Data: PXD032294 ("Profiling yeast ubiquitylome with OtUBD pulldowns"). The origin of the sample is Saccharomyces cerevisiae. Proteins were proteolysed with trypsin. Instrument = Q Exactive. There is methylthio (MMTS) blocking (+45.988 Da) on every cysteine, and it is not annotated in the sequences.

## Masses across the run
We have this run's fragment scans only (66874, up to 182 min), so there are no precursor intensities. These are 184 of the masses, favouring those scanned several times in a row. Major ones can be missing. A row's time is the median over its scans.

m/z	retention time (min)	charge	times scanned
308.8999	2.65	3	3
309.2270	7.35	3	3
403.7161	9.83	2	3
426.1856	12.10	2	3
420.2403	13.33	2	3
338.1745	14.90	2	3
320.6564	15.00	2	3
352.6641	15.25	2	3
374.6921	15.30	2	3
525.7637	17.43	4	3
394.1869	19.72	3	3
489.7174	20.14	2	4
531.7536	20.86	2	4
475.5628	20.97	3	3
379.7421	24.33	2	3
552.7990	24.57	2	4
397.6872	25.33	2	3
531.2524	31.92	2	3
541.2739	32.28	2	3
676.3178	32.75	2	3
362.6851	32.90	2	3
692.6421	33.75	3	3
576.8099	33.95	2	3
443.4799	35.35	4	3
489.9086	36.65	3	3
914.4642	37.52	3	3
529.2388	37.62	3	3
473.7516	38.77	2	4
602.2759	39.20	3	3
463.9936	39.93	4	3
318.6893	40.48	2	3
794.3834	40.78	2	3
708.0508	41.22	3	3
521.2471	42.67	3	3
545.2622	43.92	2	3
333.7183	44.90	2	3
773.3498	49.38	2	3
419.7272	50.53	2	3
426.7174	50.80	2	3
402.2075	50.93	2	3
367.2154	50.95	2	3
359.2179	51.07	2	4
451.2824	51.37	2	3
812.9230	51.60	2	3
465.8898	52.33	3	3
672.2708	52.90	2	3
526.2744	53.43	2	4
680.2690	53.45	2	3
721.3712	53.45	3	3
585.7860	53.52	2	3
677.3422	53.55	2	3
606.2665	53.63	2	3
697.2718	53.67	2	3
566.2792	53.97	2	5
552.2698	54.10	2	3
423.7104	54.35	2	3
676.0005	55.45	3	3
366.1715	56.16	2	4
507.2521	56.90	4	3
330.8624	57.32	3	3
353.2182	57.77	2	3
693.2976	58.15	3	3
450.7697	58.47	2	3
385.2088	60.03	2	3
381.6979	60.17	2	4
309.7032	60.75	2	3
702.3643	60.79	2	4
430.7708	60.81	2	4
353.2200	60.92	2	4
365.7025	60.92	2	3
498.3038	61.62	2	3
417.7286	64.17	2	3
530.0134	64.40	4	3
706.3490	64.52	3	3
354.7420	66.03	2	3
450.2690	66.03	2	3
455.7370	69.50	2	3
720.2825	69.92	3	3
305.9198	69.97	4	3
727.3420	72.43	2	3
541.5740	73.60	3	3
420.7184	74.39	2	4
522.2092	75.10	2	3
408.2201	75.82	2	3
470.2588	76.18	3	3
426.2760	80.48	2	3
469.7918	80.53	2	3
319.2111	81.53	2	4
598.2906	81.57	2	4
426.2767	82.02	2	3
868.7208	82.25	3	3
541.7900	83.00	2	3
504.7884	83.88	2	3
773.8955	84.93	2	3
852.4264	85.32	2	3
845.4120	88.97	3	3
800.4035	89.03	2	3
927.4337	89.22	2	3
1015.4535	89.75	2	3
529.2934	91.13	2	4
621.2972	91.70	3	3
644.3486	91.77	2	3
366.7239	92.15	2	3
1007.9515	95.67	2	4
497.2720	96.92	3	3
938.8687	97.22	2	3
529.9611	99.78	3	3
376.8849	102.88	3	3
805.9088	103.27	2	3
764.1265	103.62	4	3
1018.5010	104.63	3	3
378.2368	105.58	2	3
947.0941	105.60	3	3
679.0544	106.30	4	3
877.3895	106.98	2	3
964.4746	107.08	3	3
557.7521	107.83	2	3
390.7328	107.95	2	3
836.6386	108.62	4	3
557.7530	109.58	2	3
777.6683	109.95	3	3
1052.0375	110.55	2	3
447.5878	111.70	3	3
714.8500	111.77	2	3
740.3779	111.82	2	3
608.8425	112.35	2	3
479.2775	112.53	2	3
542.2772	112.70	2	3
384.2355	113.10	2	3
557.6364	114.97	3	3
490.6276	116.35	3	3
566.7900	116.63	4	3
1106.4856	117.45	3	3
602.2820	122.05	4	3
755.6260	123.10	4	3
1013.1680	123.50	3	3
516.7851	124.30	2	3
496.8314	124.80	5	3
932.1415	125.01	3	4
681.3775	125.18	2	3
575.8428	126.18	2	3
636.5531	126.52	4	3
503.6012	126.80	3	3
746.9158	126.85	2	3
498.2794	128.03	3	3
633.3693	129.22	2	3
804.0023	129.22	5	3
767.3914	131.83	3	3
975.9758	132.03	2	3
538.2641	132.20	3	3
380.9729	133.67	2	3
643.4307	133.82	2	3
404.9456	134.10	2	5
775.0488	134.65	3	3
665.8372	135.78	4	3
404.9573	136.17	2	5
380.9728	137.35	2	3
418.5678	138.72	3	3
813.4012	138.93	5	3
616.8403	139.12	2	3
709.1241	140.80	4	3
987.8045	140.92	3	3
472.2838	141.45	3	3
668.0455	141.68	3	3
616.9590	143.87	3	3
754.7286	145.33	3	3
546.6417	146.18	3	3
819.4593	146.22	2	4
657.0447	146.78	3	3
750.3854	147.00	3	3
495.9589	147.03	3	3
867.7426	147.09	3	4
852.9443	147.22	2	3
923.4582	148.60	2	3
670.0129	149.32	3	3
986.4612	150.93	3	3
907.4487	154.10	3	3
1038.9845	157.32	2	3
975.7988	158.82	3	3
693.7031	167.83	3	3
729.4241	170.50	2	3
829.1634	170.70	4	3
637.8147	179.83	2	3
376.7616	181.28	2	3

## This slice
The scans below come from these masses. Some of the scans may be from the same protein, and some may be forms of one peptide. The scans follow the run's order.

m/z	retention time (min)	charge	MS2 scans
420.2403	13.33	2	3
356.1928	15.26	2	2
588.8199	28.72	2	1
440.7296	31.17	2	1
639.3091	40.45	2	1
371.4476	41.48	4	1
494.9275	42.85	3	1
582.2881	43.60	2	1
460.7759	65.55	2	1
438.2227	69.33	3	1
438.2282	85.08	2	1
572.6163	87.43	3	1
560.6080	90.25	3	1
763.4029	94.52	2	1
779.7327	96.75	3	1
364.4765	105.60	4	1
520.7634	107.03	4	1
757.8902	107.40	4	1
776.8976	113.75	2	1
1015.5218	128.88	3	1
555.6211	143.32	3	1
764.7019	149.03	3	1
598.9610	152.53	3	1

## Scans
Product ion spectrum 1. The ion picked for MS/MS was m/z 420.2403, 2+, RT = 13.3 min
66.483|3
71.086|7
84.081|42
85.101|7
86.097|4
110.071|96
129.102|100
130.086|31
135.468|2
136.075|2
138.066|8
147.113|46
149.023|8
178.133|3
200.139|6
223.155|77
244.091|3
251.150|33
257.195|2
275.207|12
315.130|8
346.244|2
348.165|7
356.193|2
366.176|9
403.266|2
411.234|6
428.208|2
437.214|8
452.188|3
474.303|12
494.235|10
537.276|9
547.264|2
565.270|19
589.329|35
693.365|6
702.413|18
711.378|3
Peptide matches: {"HIDAGAKK": "confident, 99%"}
Source protein: Glyceraldehyde-3-phosphate dehydrogenase 3 (TDH3, P00359) (or a close relative)
What each peak is:
| m/z | ion |
|---|---|
| 129.102 | y1-H2O |
| 110.071 | imm(H) |
| 223.155 | a2 |
| 147.113 | y1 |
| 84.081 | imm(K-NH3) |
| 589.329 | y6 |
| 251.150 | b2 |
| 130.086 | y1-NH3 |
| 565.270 | b6 |
| 702.413 | y7 |
| 275.207 | y2 |
| 474.303 | y5 |
| 494.235 | b5 |
| 366.176 | b3 |
| 537.276 | a6 |
| 437.214 | b4 |
| 315.130 | int DAGA |
| 348.165 | b3-H2O |
| 411.234 | precursor-H2O++ |
| 200.139 | int AK |
| 693.365 | b7 |
| 86.097 | imm(L/I) |
| 244.091 | int DAG |
| 547.264 | b6-H2O |
| 403.266 | y4 |
| 346.244 | y3 |
| 257.195 | y2-H2O |

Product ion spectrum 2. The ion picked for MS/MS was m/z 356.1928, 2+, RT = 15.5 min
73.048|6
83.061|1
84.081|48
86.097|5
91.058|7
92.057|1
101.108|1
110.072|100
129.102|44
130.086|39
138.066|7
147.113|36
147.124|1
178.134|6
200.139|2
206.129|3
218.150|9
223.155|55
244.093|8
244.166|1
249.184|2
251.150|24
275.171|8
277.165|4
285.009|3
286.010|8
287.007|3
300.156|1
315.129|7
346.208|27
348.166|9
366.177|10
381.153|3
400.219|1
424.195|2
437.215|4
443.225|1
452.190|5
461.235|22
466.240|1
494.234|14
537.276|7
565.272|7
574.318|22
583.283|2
Against scan 1, the neutral mass is about 128.10 Da lighter. Recurring here: scan 1's b2, b3, b4, b5, b6 and y1. Moved by the same mass: that scan's y3 to 218.150 (y2 here), y4 to 275.171 (y3 here), y5 to 346.208 (y4 here), y6 to 461.235 (y5 here), y7 to 574.318 (y6 here).
Peptide matches: {"HIDAGAK": "confident, 99%"}
Source protein: Glyceraldehyde-3-phosphate dehydrogenase 3 (TDH3, P00359) (or a close relative)
What each peak is:
| m/z | ion |
|---|---|
| 110.072 | imm(H) |
| 223.155 | a2 |
| 84.081 | imm(K-NH3) |
| 129.102 | y1-H2O |
| 130.086 | y1-NH3 |
| 147.113 | y1 |
| 346.208 | y4 |
| 251.150 | b2 |
| 461.235 | y5 |
| 574.318 | y6 |
| 494.234 | b5 |
| 366.177 | b3 |
| 348.166 | b3-H2O |
| 218.150 | y2 |
| 244.093 | int DAG |
| 275.171 | y3 |
| 565.272 | b6 |
| 537.276 | a6 |
| 315.129 | int DAGA |
| 86.097 | imm(L/I) |
| 437.215 | b4 |
| 200.139 | y2-H2O |
| 466.240 | a5 |
| 101.108 | imm(K) |
| 443.225 | y5-H2O |
| 300.156 | int IDA |

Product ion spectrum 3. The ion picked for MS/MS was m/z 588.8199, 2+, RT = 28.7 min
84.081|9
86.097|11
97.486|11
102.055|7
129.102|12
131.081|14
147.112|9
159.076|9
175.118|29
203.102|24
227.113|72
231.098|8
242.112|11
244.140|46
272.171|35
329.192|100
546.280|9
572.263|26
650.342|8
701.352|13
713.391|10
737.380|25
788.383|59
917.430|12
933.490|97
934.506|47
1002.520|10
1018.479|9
Peptide matches: {"SRPVSSVTSTR": "confident, 99%"}
Source protein: Arrestin-related trafficking adapter 10 (ART10, P18634)
What each peak is:
| m/z | ion |
|---|---|
| 933.490 | y9 |
| 227.113 | b2-NH3 |
| 244.140 | b2 |
| 175.118 | y1 |
| 737.380 | y7 |
| 713.391 | b7 |
| 1002.520 | b10 |
| 546.280 | y5-NH3 |
| 650.342 | y6 |
Likely interfering peptide: SATESSVNEPR (2+), giving b2 159.076, y2 272.171, y6 701.352, y7 788.383, y8 917.430, y9 1018.479

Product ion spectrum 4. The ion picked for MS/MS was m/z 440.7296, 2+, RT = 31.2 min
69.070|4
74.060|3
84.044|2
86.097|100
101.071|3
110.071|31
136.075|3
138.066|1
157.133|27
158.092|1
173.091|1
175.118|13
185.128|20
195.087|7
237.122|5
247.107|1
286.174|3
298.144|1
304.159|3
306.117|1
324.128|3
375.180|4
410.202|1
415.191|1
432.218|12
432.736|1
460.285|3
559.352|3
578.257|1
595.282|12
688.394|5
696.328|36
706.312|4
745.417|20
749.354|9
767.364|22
Peptide matches: {"IATYQER": "confident, 99%"}
Source protein: Glyceraldehyde-3-phosphate dehydrogenase 3 (TDH3, P00359) (or a close relative)
What each peak is:
| m/z | ion |
|---|---|
| 86.097 | imm(L/I) |
| 696.328 | y5 |
| 157.133 | a2 |
| 767.364 | y6 |
| 185.128 | b2 |
| 175.118 | y1 |
| 595.282 | y4 |
| 432.218 | y3 |
| 749.354 | y6-H2O |
| 375.180 | y6-H2O++ |
| 304.159 | y2 |
| 136.075 | imm(Y) |
| 286.174 | b3 |
| 74.060 | imm(T) |
| 101.071 | imm(Q) |
| 84.044 | imm(E-H2O) |
| 158.092 | y1-NH3 |
| 173.091 | int AT |
| 415.191 | y3-NH3 |
| 298.144 | y4++ |
| 578.257 | y4-NH3 |

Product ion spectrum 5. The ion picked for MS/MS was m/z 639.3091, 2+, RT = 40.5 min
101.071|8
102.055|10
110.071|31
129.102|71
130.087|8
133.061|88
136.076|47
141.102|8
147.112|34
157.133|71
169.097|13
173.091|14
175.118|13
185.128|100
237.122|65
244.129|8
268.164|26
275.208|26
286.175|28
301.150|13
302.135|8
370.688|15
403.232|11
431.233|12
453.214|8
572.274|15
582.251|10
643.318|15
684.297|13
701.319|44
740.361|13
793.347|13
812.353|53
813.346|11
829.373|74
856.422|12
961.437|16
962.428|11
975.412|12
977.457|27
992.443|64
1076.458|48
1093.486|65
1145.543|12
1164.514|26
Compared with scan 4, this peptide measures about 397.16 Da heavier. Shared peaks include that scan's b2 and b3. Shifted by that mass: that scan's y1 to 572.274 (y5 here), y2 to 701.319 (y6 here), y3 to 829.373 (y7 here), y4 to 992.443 (y8 here), y5 to 1093.486 (y9 here).
Peptide matches: {"IATYQERDPAN": "confident, 99%"}
Source protein: Glyceraldehyde-3-phosphate dehydrogenase 3 (TDH3, P00359) (or a close relative)
What each peak is:
| m/z | ion |
|---|---|
| 185.128 | b2 |
| 133.061 | y1 |
| 829.373 | y7 |
| 157.133 | a2 |
| 1093.486 | y9 |
| 992.443 | y8 |
| 812.353 | y7-NH3 |
| 1076.458 | y9-NH3 |
| 136.076 | imm(Y) |
| 701.319 | y6 |
| 286.175 | b3 |
| 977.457 | b8 |
| 1164.514 | y10 |
| 268.164 | b3-H2O |
| 572.274 | y5 |
| 173.091 | int AT |
| 301.150 | y3 |
| 169.097 | int PA |
| 684.297 | y6-NH3 |
| 975.412 | y8-NH3 |
| 431.233 | b4-H2O |
| 1145.543 | b10 |
| 102.055 | imm(E) |
| 141.102 | int PA-CO |
| 101.071 | imm(Q) |

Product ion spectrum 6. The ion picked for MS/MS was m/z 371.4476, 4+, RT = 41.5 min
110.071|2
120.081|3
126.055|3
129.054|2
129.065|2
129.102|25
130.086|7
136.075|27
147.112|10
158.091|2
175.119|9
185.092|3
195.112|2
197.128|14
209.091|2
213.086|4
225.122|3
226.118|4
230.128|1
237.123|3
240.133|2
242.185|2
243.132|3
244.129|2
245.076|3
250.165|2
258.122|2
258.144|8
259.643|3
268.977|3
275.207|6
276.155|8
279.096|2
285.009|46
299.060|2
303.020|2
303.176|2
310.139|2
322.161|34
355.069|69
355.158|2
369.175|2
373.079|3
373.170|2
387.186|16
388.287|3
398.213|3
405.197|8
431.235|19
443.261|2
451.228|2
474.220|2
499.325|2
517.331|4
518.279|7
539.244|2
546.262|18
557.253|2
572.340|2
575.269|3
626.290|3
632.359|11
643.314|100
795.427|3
Peptide matches: {"LDKETTYDEIKK": "probable, 90%"}
Source protein: Glyceraldehyde-3-phosphate dehydrogenase 3 (TDH3, P00359) (or a close relative)
What each peak is:
| m/z | ion |
|---|---|
| 136.075 | imm(Y) |
| 129.102 | y1-H2O |
| 632.359 | y5 |
| 147.112 | y1 |
| 130.086 | y1-NH3 |
| 275.207 | y2 |
| 517.331 | y4 |
| 795.427 | y6 |
| 398.213 | y6++ |
| 388.287 | y3 |
| 499.325 | y4-H2O |
| 539.244 | b9-H2O++ |
| 250.165 | y4-H2O++ |

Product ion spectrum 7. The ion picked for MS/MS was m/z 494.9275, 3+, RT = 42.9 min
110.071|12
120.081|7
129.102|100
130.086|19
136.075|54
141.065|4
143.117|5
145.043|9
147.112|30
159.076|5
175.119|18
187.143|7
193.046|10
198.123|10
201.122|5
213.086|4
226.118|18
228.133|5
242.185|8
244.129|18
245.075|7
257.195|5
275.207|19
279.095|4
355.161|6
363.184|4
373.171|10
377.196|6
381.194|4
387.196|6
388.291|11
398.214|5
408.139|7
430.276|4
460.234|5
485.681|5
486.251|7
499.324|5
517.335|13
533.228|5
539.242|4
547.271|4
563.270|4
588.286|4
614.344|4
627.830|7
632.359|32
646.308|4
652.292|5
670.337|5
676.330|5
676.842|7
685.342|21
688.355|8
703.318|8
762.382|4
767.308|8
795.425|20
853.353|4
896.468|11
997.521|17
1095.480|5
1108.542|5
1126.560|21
Same neutral mass as scan 6, in a different charge state. Shared peaks include scan 6's y1, y2, y3, y4, y5, y6 and y6++.
Peptide matches: {"LDKETTYDEIKK": "confident, 99%"}
Source protein: Glyceraldehyde-3-phosphate dehydrogenase 3 (TDH3, P00359) (or a close relative)
What each peak is:
| m/z | ion |
|---|---|
| 129.102 | y1-H2O |
| 136.075 | imm(Y) |
| 632.359 | y5 |
| 147.112 | y1 |
| 1126.560 | y9 |
| 685.342 | y11++ |
| 795.425 | y6 |
| 275.207 | y2 |
| 130.086 | y1-NH3 |
| 244.129 | int DK |
| 997.521 | y8 |
| 517.335 | y4 |
| 388.291 | y3 |
| 896.468 | y7 |
| 373.171 | int DKE |
| 242.185 | int IK |
| 688.355 | b6 |
| 627.830 | y10++ |
| 408.139 | int YDE |
| 245.075 | int DE |
| 486.251 | b4 |
| 355.161 | int DKE-H2O |
| 499.324 | y4-H2O |
| 1108.542 | y9-H2O |
| 676.330 | y11-H2O++ |
| 670.337 | b6-H2O |
| 257.195 | y2-H2O |
| 201.122 | a2 |
| 1095.480 | b9 |
| 398.214 | y6++ |
| 279.095 | int YD |
| 614.344 | y5-H2O |
| 539.242 | b9-H2O++ |

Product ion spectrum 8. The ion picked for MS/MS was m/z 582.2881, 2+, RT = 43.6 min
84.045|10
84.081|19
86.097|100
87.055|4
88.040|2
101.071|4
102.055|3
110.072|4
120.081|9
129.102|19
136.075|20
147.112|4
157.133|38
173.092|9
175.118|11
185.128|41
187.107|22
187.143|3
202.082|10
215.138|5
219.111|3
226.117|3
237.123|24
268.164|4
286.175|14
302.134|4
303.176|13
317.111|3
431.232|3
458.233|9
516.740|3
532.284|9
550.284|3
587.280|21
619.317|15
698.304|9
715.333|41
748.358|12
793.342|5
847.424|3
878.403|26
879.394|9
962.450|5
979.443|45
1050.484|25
Against scan 5, this peptide measures about 114.04 Da lighter. Recurring here: scan 5's b2 and b3. Shifted by that mass: that scan's y3 to 187.107 (y2 here), y5 to 458.233 (y4 here), y6 to 587.280 (y5 here), y7 to 715.333 (y6 here), y8 to 878.403 (y7 here).
Peptide matches: {"IATYQERDPA": "confident, 99%"}
Source protein: Glyceraldehyde-3-phosphate dehydrogenase 3 (TDH3, P00359) (or a close relative)
What each peak is:
| m/z | ion |
|---|---|
| 86.097 | imm(L/I) |
| 979.443 | y8 |
| 715.333 | y6 |
| 185.128 | b2 |
| 157.133 | a2 |
| 878.403 | y7 |
| 1050.484 | y9 |
| 187.107 | y2 |
| 587.280 | y5 |
| 136.075 | imm(Y) |
| 286.175 | b3 |
| 84.045 | imm(E-H2O) |
| 698.304 | y6-NH3 |
| 458.233 | y4 |
| 173.092 | int AT |
| 268.164 | b3-H2O |
| 101.071 | imm(Q) |
| 302.134 | y3 |
| 431.232 | b4-H2O |
| 516.740 | y9-H2O++ |
| 102.055 | imm(E) |
| 88.040 | imm(D) |

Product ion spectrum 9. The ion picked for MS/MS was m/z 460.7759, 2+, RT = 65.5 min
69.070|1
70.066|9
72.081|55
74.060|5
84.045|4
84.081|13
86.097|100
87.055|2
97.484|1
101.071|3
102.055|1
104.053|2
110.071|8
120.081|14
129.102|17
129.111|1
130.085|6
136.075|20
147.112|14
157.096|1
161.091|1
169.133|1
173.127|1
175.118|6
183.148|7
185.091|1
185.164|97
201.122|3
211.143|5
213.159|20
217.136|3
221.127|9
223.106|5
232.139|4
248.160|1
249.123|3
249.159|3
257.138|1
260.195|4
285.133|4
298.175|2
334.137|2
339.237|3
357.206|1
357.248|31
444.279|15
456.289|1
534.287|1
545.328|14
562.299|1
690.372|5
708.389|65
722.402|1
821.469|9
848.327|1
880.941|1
Peptide matches: {"VIYTSPIK": "confident, 99%"}
Source protein: ATP-dependent RNA helicase DOB1 (MTR4, P47047)
What each peak is:
| m/z | ion |
|---|---|
| 86.097 | imm(L/I) |
| 185.164 | a2 |
| 708.389 | y6 |
| 72.081 | imm(V) |
| 357.248 | y3 |
| 136.075 | imm(Y) |
| 213.159 | b2 |
| 129.102 | y1-H2O |
| 444.279 | y4 |
| 545.328 | y5 |
| 147.112 | y1 |
| 84.081 | imm(K-NH3) |
| 821.469 | y7 |
| 70.066 | imm(P) |
| 183.148 | int PI-CO |
| 130.085 | y1-NH3 |
| 211.143 | int PI |
| 690.372 | y6-H2O |
| 74.060 | imm(T) |
| 260.195 | y2 |
| 339.237 | y3-H2O |
| 298.175 | int SPI |
| 157.096 | int SP-CO |
| 185.091 | int SP |

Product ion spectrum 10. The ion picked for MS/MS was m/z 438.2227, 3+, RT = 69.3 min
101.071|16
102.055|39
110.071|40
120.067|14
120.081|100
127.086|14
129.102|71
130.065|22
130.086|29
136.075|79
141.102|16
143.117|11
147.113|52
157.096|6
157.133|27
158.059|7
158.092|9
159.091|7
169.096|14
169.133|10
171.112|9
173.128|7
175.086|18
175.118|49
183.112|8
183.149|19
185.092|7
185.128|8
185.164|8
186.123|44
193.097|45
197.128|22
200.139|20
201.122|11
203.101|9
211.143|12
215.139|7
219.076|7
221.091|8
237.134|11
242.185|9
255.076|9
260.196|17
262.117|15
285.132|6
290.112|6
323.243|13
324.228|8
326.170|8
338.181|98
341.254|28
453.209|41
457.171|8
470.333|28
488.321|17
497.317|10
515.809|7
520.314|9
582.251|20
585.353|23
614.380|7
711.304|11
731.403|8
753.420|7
Peptide matches: {"KLVFNEEDYR": "confident, 99%"}
Source protein: Arrestin-related trafficking adapter 10 (ART10, P18634)
What each peak is:
| m/z | ion |
|---|---|
| 120.081 | imm(F) |
| 338.181 | y2 |
| 136.075 | imm(Y) |
| 175.118 | y1 |
| 453.209 | y3 |
| 102.055 | imm(E) |
| 341.254 | b3 |
| 582.251 | y4 |
| 488.321 | b4 |
| 323.243 | b3-H2O |
| 242.185 | b2 |
| 158.092 | y1-NH3 |
| 324.228 | b3-NH3 |
| 731.403 | b6 |

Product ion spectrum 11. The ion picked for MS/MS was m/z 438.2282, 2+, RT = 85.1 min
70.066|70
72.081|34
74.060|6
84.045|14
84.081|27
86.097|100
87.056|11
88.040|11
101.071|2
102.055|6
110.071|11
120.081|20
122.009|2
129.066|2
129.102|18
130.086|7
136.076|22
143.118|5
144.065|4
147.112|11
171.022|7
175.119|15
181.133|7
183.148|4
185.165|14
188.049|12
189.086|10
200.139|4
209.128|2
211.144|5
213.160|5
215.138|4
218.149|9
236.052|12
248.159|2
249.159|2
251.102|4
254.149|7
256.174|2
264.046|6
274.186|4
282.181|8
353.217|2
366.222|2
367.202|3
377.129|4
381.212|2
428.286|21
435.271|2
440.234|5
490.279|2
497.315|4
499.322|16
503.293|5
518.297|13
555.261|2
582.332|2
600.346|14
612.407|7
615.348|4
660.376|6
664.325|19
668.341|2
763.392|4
Peptide matches: {"NCLAPLAK": "confident, 99%"}
Source protein: Glyceraldehyde-3-phosphate dehydrogenase 3 (TDH3, P00359) (or a close relative)
What each peak is:
| m/z | ion |
|---|---|
| 86.097 | imm(L/I) |
| 70.066 | imm(P) |
| 84.081 | imm(K-NH3) |
| 428.286 | y4 |
| 129.102 | y1-H2O |
| 499.322 | y5 |
| 236.052 | a2 |
| 87.056 | a1 |
| 147.112 | y1 |
| 218.149 | y2 |
| 282.181 | int LAP |
| 130.086 | y1-NH3 |
| 612.407 | y6 |
| 264.046 | b2 |
| 211.144 | int PL |
| 183.148 | int PL-CO |
| 200.139 | y2-H2O |
| 377.129 | b3 |
| 353.217 | int APLA |

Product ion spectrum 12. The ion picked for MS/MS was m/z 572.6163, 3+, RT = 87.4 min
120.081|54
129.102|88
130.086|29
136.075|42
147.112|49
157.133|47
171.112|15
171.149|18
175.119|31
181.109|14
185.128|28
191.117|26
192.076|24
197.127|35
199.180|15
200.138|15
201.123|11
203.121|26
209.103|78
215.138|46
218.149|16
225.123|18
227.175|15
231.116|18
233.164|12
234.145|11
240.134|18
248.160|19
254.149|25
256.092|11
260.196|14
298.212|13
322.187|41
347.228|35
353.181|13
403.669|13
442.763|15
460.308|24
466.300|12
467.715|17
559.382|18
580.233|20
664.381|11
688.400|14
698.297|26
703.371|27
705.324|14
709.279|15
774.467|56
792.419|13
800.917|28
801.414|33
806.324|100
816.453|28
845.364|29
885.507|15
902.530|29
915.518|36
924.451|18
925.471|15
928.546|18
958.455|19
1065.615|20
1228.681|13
Peptide matches: {"AHLLAFEKPECAGQR": "confident, 99%"}
Source protein: Putative uncharacterized oxidoreductase YGL039W (YGL039W, P53183)
What each peak is:
| m/z | ion |
|---|---|
| 806.324 | y7 |
| 209.103 | b2 |
| 120.081 | imm(F) |
| 322.187 | b3 |
| 175.119 | y1 |
| 580.233 | y5 |
| 467.715 | y8++ |
| 709.279 | y6 |
| 181.109 | a2 |
| 403.669 | y7++ |
| 298.212 | int LLA |

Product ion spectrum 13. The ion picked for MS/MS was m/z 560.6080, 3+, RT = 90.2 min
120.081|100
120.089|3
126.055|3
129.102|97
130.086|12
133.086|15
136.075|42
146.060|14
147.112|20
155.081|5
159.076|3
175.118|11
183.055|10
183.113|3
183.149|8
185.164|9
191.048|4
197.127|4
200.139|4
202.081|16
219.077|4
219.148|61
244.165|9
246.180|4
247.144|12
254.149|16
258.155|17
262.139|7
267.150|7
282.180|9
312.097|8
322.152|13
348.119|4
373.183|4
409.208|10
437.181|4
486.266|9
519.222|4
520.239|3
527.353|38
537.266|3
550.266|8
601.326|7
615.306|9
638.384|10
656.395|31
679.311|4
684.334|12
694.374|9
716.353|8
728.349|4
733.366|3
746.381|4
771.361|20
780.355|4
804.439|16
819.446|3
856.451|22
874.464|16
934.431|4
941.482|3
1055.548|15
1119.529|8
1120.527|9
Peptide matches: {"VKPGSYNYSFQFDK": "confident, 99%"}
Source protein: Arrestin-related trafficking adapter 10 (ART10, P18634)
What each peak is:
| m/z | ion |
|---|---|
| 120.081 | imm(F) |
| 129.102 | y1-H2O |
| 136.075 | imm(Y) |
| 771.361 | y6 |
| 147.112 | y1 |
| 130.086 | y1-NH3 |
| 684.334 | y5 |
| 409.208 | y3 |
| 615.306 | b6-NH3 |
| 262.139 | y2 |
| 519.222 | int PGSYN |
| 934.431 | y7 |
| 746.381 | b7 |
| 520.239 | y4-NH3 |
| 537.266 | y4 |
| 183.113 | b4-NH3++ |

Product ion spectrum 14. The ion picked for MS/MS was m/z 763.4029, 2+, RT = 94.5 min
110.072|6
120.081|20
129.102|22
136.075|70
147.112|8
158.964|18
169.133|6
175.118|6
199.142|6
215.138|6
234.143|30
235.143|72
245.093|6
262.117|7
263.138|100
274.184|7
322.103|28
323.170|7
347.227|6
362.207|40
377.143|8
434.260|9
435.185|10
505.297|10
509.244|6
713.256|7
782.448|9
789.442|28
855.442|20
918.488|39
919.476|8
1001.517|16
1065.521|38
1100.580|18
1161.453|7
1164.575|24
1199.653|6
Peptide matches: {"VYVVM(+15.99)EGNIASLSK": "confident, 99%"}
Source protein: Arrestin-related trafficking adapter 10 (ART10, P18634)
What each peak is:
| m/z | ion |
|---|---|
| 263.138 | b2 |
| 235.143 | a2 |
| 136.075 | imm(Y) |
| 362.207 | b3 |
| 918.488 | y9 |
| 1065.521 | y10 |
| 234.143 | y2 |
| 789.442 | y8 |
| 129.102 | y1-H2O |
| 1001.517 | y10-CH4SO |
| 505.297 | y5 |
| 434.260 | y4 |
| 147.112 | y1 |
| 1199.653 | y12-CH4SO |
| 199.142 | int VV |
| 347.227 | y3 |
| 509.244 | int YVVM(+15.99) |

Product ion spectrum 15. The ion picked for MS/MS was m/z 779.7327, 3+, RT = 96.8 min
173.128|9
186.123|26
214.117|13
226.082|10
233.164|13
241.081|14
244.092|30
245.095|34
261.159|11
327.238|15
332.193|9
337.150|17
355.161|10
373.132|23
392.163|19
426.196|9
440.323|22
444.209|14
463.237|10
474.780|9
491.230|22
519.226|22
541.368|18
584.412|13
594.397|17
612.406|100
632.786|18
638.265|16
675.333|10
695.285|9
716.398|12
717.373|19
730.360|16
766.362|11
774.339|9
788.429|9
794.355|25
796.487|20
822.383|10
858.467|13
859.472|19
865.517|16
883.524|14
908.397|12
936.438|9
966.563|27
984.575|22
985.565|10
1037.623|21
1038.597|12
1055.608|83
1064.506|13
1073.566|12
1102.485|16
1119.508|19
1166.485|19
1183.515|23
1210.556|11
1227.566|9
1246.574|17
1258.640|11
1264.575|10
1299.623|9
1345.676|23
Peptide matches: {"KVVITAPSSTAPM(+15.99)FVMGVNEDK": "likely, 65%", "KVVITAPSSTAPMFVM(+15.99)GVNEDK": "unlikely, 25%"}
Too few site-determining ions to place the modification firmly.
Source protein: a variant or close relative of Glyceraldehyde-3-phosphate dehydrogenase 3 (TDH3, P00359)
What each peak is (first sequence):
| m/z | ion |
|---|---|
| 612.406 | b6 |
| 1055.608 | b11 |
| 966.563 | b10-H2O |
| 491.230 | int PM(+15.99)FV |
| 984.575 | b10 |
| 440.323 | b4 |
| 796.487 | b8 |
| 392.163 | int PM(+15.99)F |
| 632.786 | y11-H2O++ |
| 541.368 | b5 |
| 594.397 | b6-H2O |
| 865.517 | b9-H2O |
| 327.238 | b3 |
| 444.209 | int PSSTA |
| 883.524 | b9 |
| 584.412 | a6 |
| 1264.575 | y11-H2O |
| 774.339 | y7-H2O |

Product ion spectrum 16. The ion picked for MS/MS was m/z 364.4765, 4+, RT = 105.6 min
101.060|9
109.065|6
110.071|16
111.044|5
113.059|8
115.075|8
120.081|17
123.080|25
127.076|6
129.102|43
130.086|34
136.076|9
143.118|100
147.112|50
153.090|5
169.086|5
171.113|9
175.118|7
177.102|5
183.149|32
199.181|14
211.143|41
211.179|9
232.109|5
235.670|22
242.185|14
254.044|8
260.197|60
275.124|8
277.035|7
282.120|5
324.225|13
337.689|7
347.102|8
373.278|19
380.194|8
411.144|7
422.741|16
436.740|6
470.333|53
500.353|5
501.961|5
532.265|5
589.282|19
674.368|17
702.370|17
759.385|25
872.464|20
Peptide matches: {"GIGIHHSGLLPILK": "confident, 99%"}
Source protein: ATP-dependent RNA helicase DOB1 (MTR4, P47047)
What each peak is:
| m/z | ion |
|---|---|
| 143.118 | a2 |
| 260.197 | y2 |
| 470.333 | y4 |
| 147.112 | y1 |
| 129.102 | y1-H2O |
| 211.143 | int LP |
| 130.086 | y1-NH3 |
| 183.149 | int LP-CO |
| 759.385 | b8 |
| 235.670 | y4++ |
| 872.464 | b9 |
| 373.278 | y3 |
| 674.368 | a7 |
| 702.370 | b7 |
| 110.071 | imm(H) |
| 242.185 | y2-H2O |
| 324.225 | int LLP |
| 171.113 | b2 |
| 380.194 | b8++ |
| 275.124 | int HH |
| 436.740 | b9++ |
| 282.120 | int HSG |

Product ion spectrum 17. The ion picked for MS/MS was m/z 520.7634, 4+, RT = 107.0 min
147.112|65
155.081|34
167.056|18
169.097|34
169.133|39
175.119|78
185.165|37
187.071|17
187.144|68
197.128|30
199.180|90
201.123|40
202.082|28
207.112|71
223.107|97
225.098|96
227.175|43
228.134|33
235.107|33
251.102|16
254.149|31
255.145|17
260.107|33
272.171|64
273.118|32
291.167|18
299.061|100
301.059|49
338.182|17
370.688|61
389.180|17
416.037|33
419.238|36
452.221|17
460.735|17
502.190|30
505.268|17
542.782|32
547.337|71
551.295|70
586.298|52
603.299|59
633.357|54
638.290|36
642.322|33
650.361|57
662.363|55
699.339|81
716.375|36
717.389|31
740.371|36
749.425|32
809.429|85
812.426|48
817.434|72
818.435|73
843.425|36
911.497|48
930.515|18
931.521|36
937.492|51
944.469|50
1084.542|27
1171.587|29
Compared with scan 13, this peptide measures about 400.22 Da heavier. Shifted by that mass: that scan's y1 to 547.337 (y4 here), y2 to 662.363 (y5 here), y3 to 809.429 (y6 here), y4 to 937.492 (y7 here), y5 to 1084.542 (y8 here).
Peptide matches: {"VKPGSYNYSFQFDKFPR": "confident, 99%"}
Source protein: Arrestin-related trafficking adapter 10 (ART10, P18634)
What each peak is:
| m/z | ion |
|---|---|
| 809.429 | y6 |
| 175.119 | y1 |
| 547.337 | y4 |
| 272.171 | y2 |
| 662.363 | y5 |
| 586.298 | y9++ |
| 937.492 | y7 |
| 944.469 | b16-H2O++ |
| 419.238 | y3 |
| 542.782 | y8++ |
| 1171.587 | y9 |
| 1084.542 | y8 |
| 460.735 | y7-NH3++ |
| 255.145 | y2-NH3 |

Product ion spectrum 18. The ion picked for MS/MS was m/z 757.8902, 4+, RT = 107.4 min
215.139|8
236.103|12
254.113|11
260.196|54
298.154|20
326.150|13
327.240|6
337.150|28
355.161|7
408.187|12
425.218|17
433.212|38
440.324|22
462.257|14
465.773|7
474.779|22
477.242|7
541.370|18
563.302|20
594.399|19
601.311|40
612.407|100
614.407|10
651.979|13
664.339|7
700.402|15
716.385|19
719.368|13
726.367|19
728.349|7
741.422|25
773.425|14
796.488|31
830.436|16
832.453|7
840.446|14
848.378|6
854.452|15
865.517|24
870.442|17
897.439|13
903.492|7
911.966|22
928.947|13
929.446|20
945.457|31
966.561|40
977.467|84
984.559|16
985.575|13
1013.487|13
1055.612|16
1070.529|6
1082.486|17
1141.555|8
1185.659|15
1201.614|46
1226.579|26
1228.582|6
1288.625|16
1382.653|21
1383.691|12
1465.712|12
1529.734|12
Peptide matches: {"KVVITAPSSTAPMFVMGVNEDKYTSDLK": "probable, 90%"}
Source protein: a variant or close relative of Glyceraldehyde-3-phosphate dehydrogenase 3 (TDH3, P00359)
What each peak is:
| m/z | ion |
|---|---|
| 612.407 | b6 |
| 260.196 | y2 |
| 966.561 | b10-H2O |
| 796.488 | b8 |
| 865.517 | b9-H2O |
| 440.324 | b4 |
| 563.302 | y5 |
| 726.367 | y6 |
| 594.399 | b6-H2O |
| 541.370 | b5 |
| 984.559 | b10 |
| 1055.612 | b11 |
| 854.452 | y7 |
| 462.257 | y4 |
| 327.240 | b3 |

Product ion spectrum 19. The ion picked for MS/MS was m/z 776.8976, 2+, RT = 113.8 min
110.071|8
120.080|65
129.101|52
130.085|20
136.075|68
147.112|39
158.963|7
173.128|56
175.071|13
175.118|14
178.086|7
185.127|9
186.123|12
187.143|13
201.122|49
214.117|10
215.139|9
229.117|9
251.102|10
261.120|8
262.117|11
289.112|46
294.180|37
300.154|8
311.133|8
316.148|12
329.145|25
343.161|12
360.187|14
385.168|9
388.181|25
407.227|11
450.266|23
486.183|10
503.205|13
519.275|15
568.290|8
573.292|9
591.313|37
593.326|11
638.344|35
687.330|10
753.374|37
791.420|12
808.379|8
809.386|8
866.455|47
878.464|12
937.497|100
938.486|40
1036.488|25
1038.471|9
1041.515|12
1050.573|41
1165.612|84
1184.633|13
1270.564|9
Peptide matches: {"SSNVDIAIDSTGVFK": "confident, 99%"}
Source protein: Glyceraldehyde-3-phosphate dehydrogenase 3 (TDH3, P00359)
What each peak is:
| m/z | ion |
|---|---|
| 937.497 | y9 |
| 1165.612 | y11 |
| 120.080 | imm(F) |
| 129.101 | y1-H2O |
| 201.122 | int DI-CO |
| 866.455 | y8 |
| 289.112 | b3 |
| 1050.573 | y10 |
| 147.112 | y1 |
| 294.180 | y2 |
| 753.374 | y7 |
| 638.344 | y6 |
| 329.145 | int NVD |
| 388.181 | b4 |
| 450.266 | y4 |
| 130.085 | y1-NH3 |
| 360.187 | a4 |
| 175.071 | b2 |
| 503.205 | b5 |
| 316.148 | int IDS |
| 186.123 | int NV-CO |
| 687.330 | b7 |
| 214.117 | int NV |
| 486.183 | b5-NH3 |
| 229.117 | int DI |
| 185.127 | int IA |
| 261.120 | a3 |
| 300.154 | int DIA |

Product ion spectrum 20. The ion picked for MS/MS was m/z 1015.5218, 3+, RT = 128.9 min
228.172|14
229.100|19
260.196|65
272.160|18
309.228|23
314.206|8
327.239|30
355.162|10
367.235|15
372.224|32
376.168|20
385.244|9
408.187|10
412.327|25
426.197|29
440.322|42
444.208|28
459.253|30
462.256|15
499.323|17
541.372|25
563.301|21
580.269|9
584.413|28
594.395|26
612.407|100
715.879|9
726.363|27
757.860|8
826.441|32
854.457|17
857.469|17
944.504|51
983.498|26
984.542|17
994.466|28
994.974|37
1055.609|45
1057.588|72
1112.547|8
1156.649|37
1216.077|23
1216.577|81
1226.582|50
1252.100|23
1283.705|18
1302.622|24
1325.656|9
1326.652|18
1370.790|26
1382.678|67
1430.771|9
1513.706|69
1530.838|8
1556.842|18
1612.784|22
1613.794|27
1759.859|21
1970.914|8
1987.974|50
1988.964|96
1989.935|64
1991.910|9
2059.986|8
Relative to scan 18, the neutral mass is about 16.01 Da heavier. The peaks in common include that scan's b5, b6, b11, y2, y4, y5, y6 and y7.
Peptide matches: {"KVVITAPSSTAPMFVM(+15.99)GVNEDKYTSDLK": "probable, 90%"}
Source protein: a variant or close relative of Glyceraldehyde-3-phosphate dehydrogenase 3 (TDH3, P00359)
What each peak is:
| m/z | ion |
|---|---|
| 612.407 | b6 |
| 260.196 | y2 |
| 1989.935 | y17 |
| 1055.609 | b11 |
| 440.322 | b4 |
| 327.239 | b3 |
| 444.208 | int PSSTA |
| 584.413 | a6 |
| 726.363 | y6 |
| 594.395 | b6-H2O |
| 412.327 | a4 |
| 541.372 | b5 |
| 309.228 | b3-H2O |
| 563.301 | y5 |
| 376.168 | int PMF |
| 1326.652 | b25-H2O++ |
| 1283.705 | b13 |
| 854.457 | y7 |
| 462.256 | y4 |
| 228.172 | b2 |
| 715.879 | b14++ |
| 385.244 | int VITA |
| 1430.771 | b14 |
| 314.206 | int VIT |

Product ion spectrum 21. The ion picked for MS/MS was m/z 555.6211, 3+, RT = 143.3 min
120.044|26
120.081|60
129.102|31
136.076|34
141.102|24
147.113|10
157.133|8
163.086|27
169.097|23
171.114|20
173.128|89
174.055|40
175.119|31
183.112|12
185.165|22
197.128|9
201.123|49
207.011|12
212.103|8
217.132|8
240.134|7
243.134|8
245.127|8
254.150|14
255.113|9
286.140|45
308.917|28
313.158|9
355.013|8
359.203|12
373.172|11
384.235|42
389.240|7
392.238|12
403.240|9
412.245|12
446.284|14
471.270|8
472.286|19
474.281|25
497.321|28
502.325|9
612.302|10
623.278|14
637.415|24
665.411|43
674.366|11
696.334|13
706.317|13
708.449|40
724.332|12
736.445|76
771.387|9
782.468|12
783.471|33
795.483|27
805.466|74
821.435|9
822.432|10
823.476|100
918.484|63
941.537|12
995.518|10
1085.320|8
Peptide matches: {"RLGFCTPNDIIELK": "probable, 90%"}
Source protein: ATP-dependent RNA helicase DOB1 (MTR4, P47047)
What each peak is:
| m/z | ion |
|---|---|
| 120.081 | imm(F) |
| 129.102 | y1-H2O |
| 474.281 | b4 |
| 623.278 | b5 |
| 706.317 | b6-H2O |
| 696.334 | a6 |
| 724.332 | b6 |
| 941.537 | y8 |
| 147.113 | y1 |
| 502.325 | y4 |
| 471.270 | y8++ |
| 389.240 | y3 |

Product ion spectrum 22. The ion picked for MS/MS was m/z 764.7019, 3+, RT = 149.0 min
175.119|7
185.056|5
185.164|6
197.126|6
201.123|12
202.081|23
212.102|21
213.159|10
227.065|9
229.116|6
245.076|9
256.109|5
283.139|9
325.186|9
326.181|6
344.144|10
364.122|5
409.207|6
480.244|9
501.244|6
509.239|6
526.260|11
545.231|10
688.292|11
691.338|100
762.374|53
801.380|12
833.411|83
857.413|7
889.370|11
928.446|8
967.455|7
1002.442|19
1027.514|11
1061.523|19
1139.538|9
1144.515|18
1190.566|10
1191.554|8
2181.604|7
Peptide matches: {"SNPNLSM(+15.99)EIVEDIAAPNAFDK via the M+1 peak": "confident, 99%"}
Source protein: Putative uncharacterized oxidoreductase YGL039W (YGL039W, P53183)
What each peak is:
| m/z | ion |
|---|---|
| 691.338 | y6 |
| 833.411 | y8 |
| 762.374 | y7 |
| 202.081 | b2 |
| 212.102 | int NP |
| 1002.442 | b9 |
| 1061.523 | y10 |
| 201.123 | int LS |
| 889.370 | b8 |
| 526.260 | b5 |
| 688.292 | int PNLSM(+15.99)E |
| 1190.566 | y11 |
| 344.144 | int VED |
| 545.231 | int PNAFD |
| 213.159 | int IV |
| 325.186 | int PNL |
| 283.139 | int APN |
| 480.244 | y4 |
| 245.076 | int ED |
| 227.065 | int ED-H2O |
| 229.116 | int VE |
| 409.207 | y3 |
| 185.164 | int IV-CO |
| 509.239 | b5-NH3 |
| 185.056 | b2-NH3 |

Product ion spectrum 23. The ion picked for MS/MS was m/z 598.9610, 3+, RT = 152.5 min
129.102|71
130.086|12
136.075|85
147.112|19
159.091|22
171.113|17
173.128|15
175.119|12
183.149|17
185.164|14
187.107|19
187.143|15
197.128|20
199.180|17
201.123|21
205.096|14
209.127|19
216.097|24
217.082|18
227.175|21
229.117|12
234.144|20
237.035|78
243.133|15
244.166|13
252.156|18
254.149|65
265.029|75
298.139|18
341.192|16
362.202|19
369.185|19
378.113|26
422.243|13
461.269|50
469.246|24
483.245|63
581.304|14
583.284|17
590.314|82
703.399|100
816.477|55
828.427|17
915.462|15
Peptide matches: {"DCIVDTASQLLEVQSK": "confident, 99%"}
Source protein: Putative uncharacterized oxidoreductase YGL039W (YGL039W, P53183)
What each peak is:
| m/z | ion |
|---|---|
| 703.399 | y6 |
| 590.314 | y5 |
| 237.035 | a2 |
| 265.029 | b2 |
| 129.102 | y1-H2O |
| 816.477 | y7 |
| 461.269 | y4 |
| 378.113 | b3 |
| 216.097 | int SQ |
| 227.175 | int LL |
| 201.123 | int EV-CO |
| 234.144 | y2 |
| 147.112 | y1 |
| 362.202 | y3 |
| 217.082 | int DT |
| 199.180 | int LL-CO |
| 243.133 | int LE |
| 130.086 | y1-NH3 |
| 229.117 | int EV |

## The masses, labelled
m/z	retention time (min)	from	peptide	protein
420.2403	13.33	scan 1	HIDAGAKK	TDH3 (or a close relative)
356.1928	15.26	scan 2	HIDAGAK	TDH3 (or a close relative)
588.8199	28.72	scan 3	SRPVSSVTSTR	ART10
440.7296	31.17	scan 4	IATYQER	TDH3 (or a close relative)
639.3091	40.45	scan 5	IATYQERDPAN	TDH3 (or a close relative)
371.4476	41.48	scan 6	LDKETTYDEIKK	TDH3 (or a close relative)
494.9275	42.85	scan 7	LDKETTYDEIKK	TDH3 (or a close relative)
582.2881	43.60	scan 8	IATYQERDPA	TDH3 (or a close relative)
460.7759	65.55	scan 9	VIYTSPIK	MTR4
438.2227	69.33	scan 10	KLVFNEEDYR	ART10
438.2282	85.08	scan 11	NCLAPLAK	TDH3 (or a close relative)
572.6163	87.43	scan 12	AHLLAFEKPECAGQR	YGL039W
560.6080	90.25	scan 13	VKPGSYNYSFQFDK	ART10
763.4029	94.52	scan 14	VYVVM(+15.99)EGNIASLSK	ART10
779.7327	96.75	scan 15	KVVITAPSSTAPM(+15.99)FVMGVNEDK (site uncertain)	a variant or close relative of TDH3
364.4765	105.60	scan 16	GIGIHHSGLLPILK	MTR4
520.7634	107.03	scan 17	VKPGSYNYSFQFDKFPR	ART10
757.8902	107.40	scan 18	KVVITAPSSTAPMFVMGVNEDKYTSDLK	a variant or close relative of TDH3
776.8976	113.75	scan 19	SSNVDIAIDSTGVFK	TDH3
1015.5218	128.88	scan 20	KVVITAPSSTAPMFVM(+15.99)GVNEDKYTSDLK	a variant or close relative of TDH3
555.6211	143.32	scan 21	RLGFCTPNDIIELK	MTR4
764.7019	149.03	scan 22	SNPNLSM(+15.99)EIVEDIAAPNAFDK via the M+1 peak	YGL039W
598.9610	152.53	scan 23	DCIVDTASQLLEVQSK	YGL039W

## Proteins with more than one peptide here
- Scans 1, 2, 4, 5, 6, 7, 8, 11, 15, 18, 19 and 20: 10 peptides of Glyceraldehyde-3-phosphate dehydrogenase 3 (TDH3, P00359) or of its close relatives.
- Scans 3, 10, 13, 14 and 17: 5 peptides of Arrestin-related trafficking adapter 10 (ART10, P18634). These scans cover residues 105-121, 283-293, 349-362 and 438-447 of its 518 residues.
- Scans 9, 16 and 21: 3 peptides of ATP-dependent RNA helicase DOB1 (MTR4, P47047). These scans cover residues 195-202, 471-484 and 891-904 of its 1073 residues.
- Scans 12, 22 and 23: 3 peptides of Putative uncharacterized oxidoreductase YGL039W (YGL039W, P53183). These scans cover residues 51-71, 253-267 and 332-347 of its 348 residues.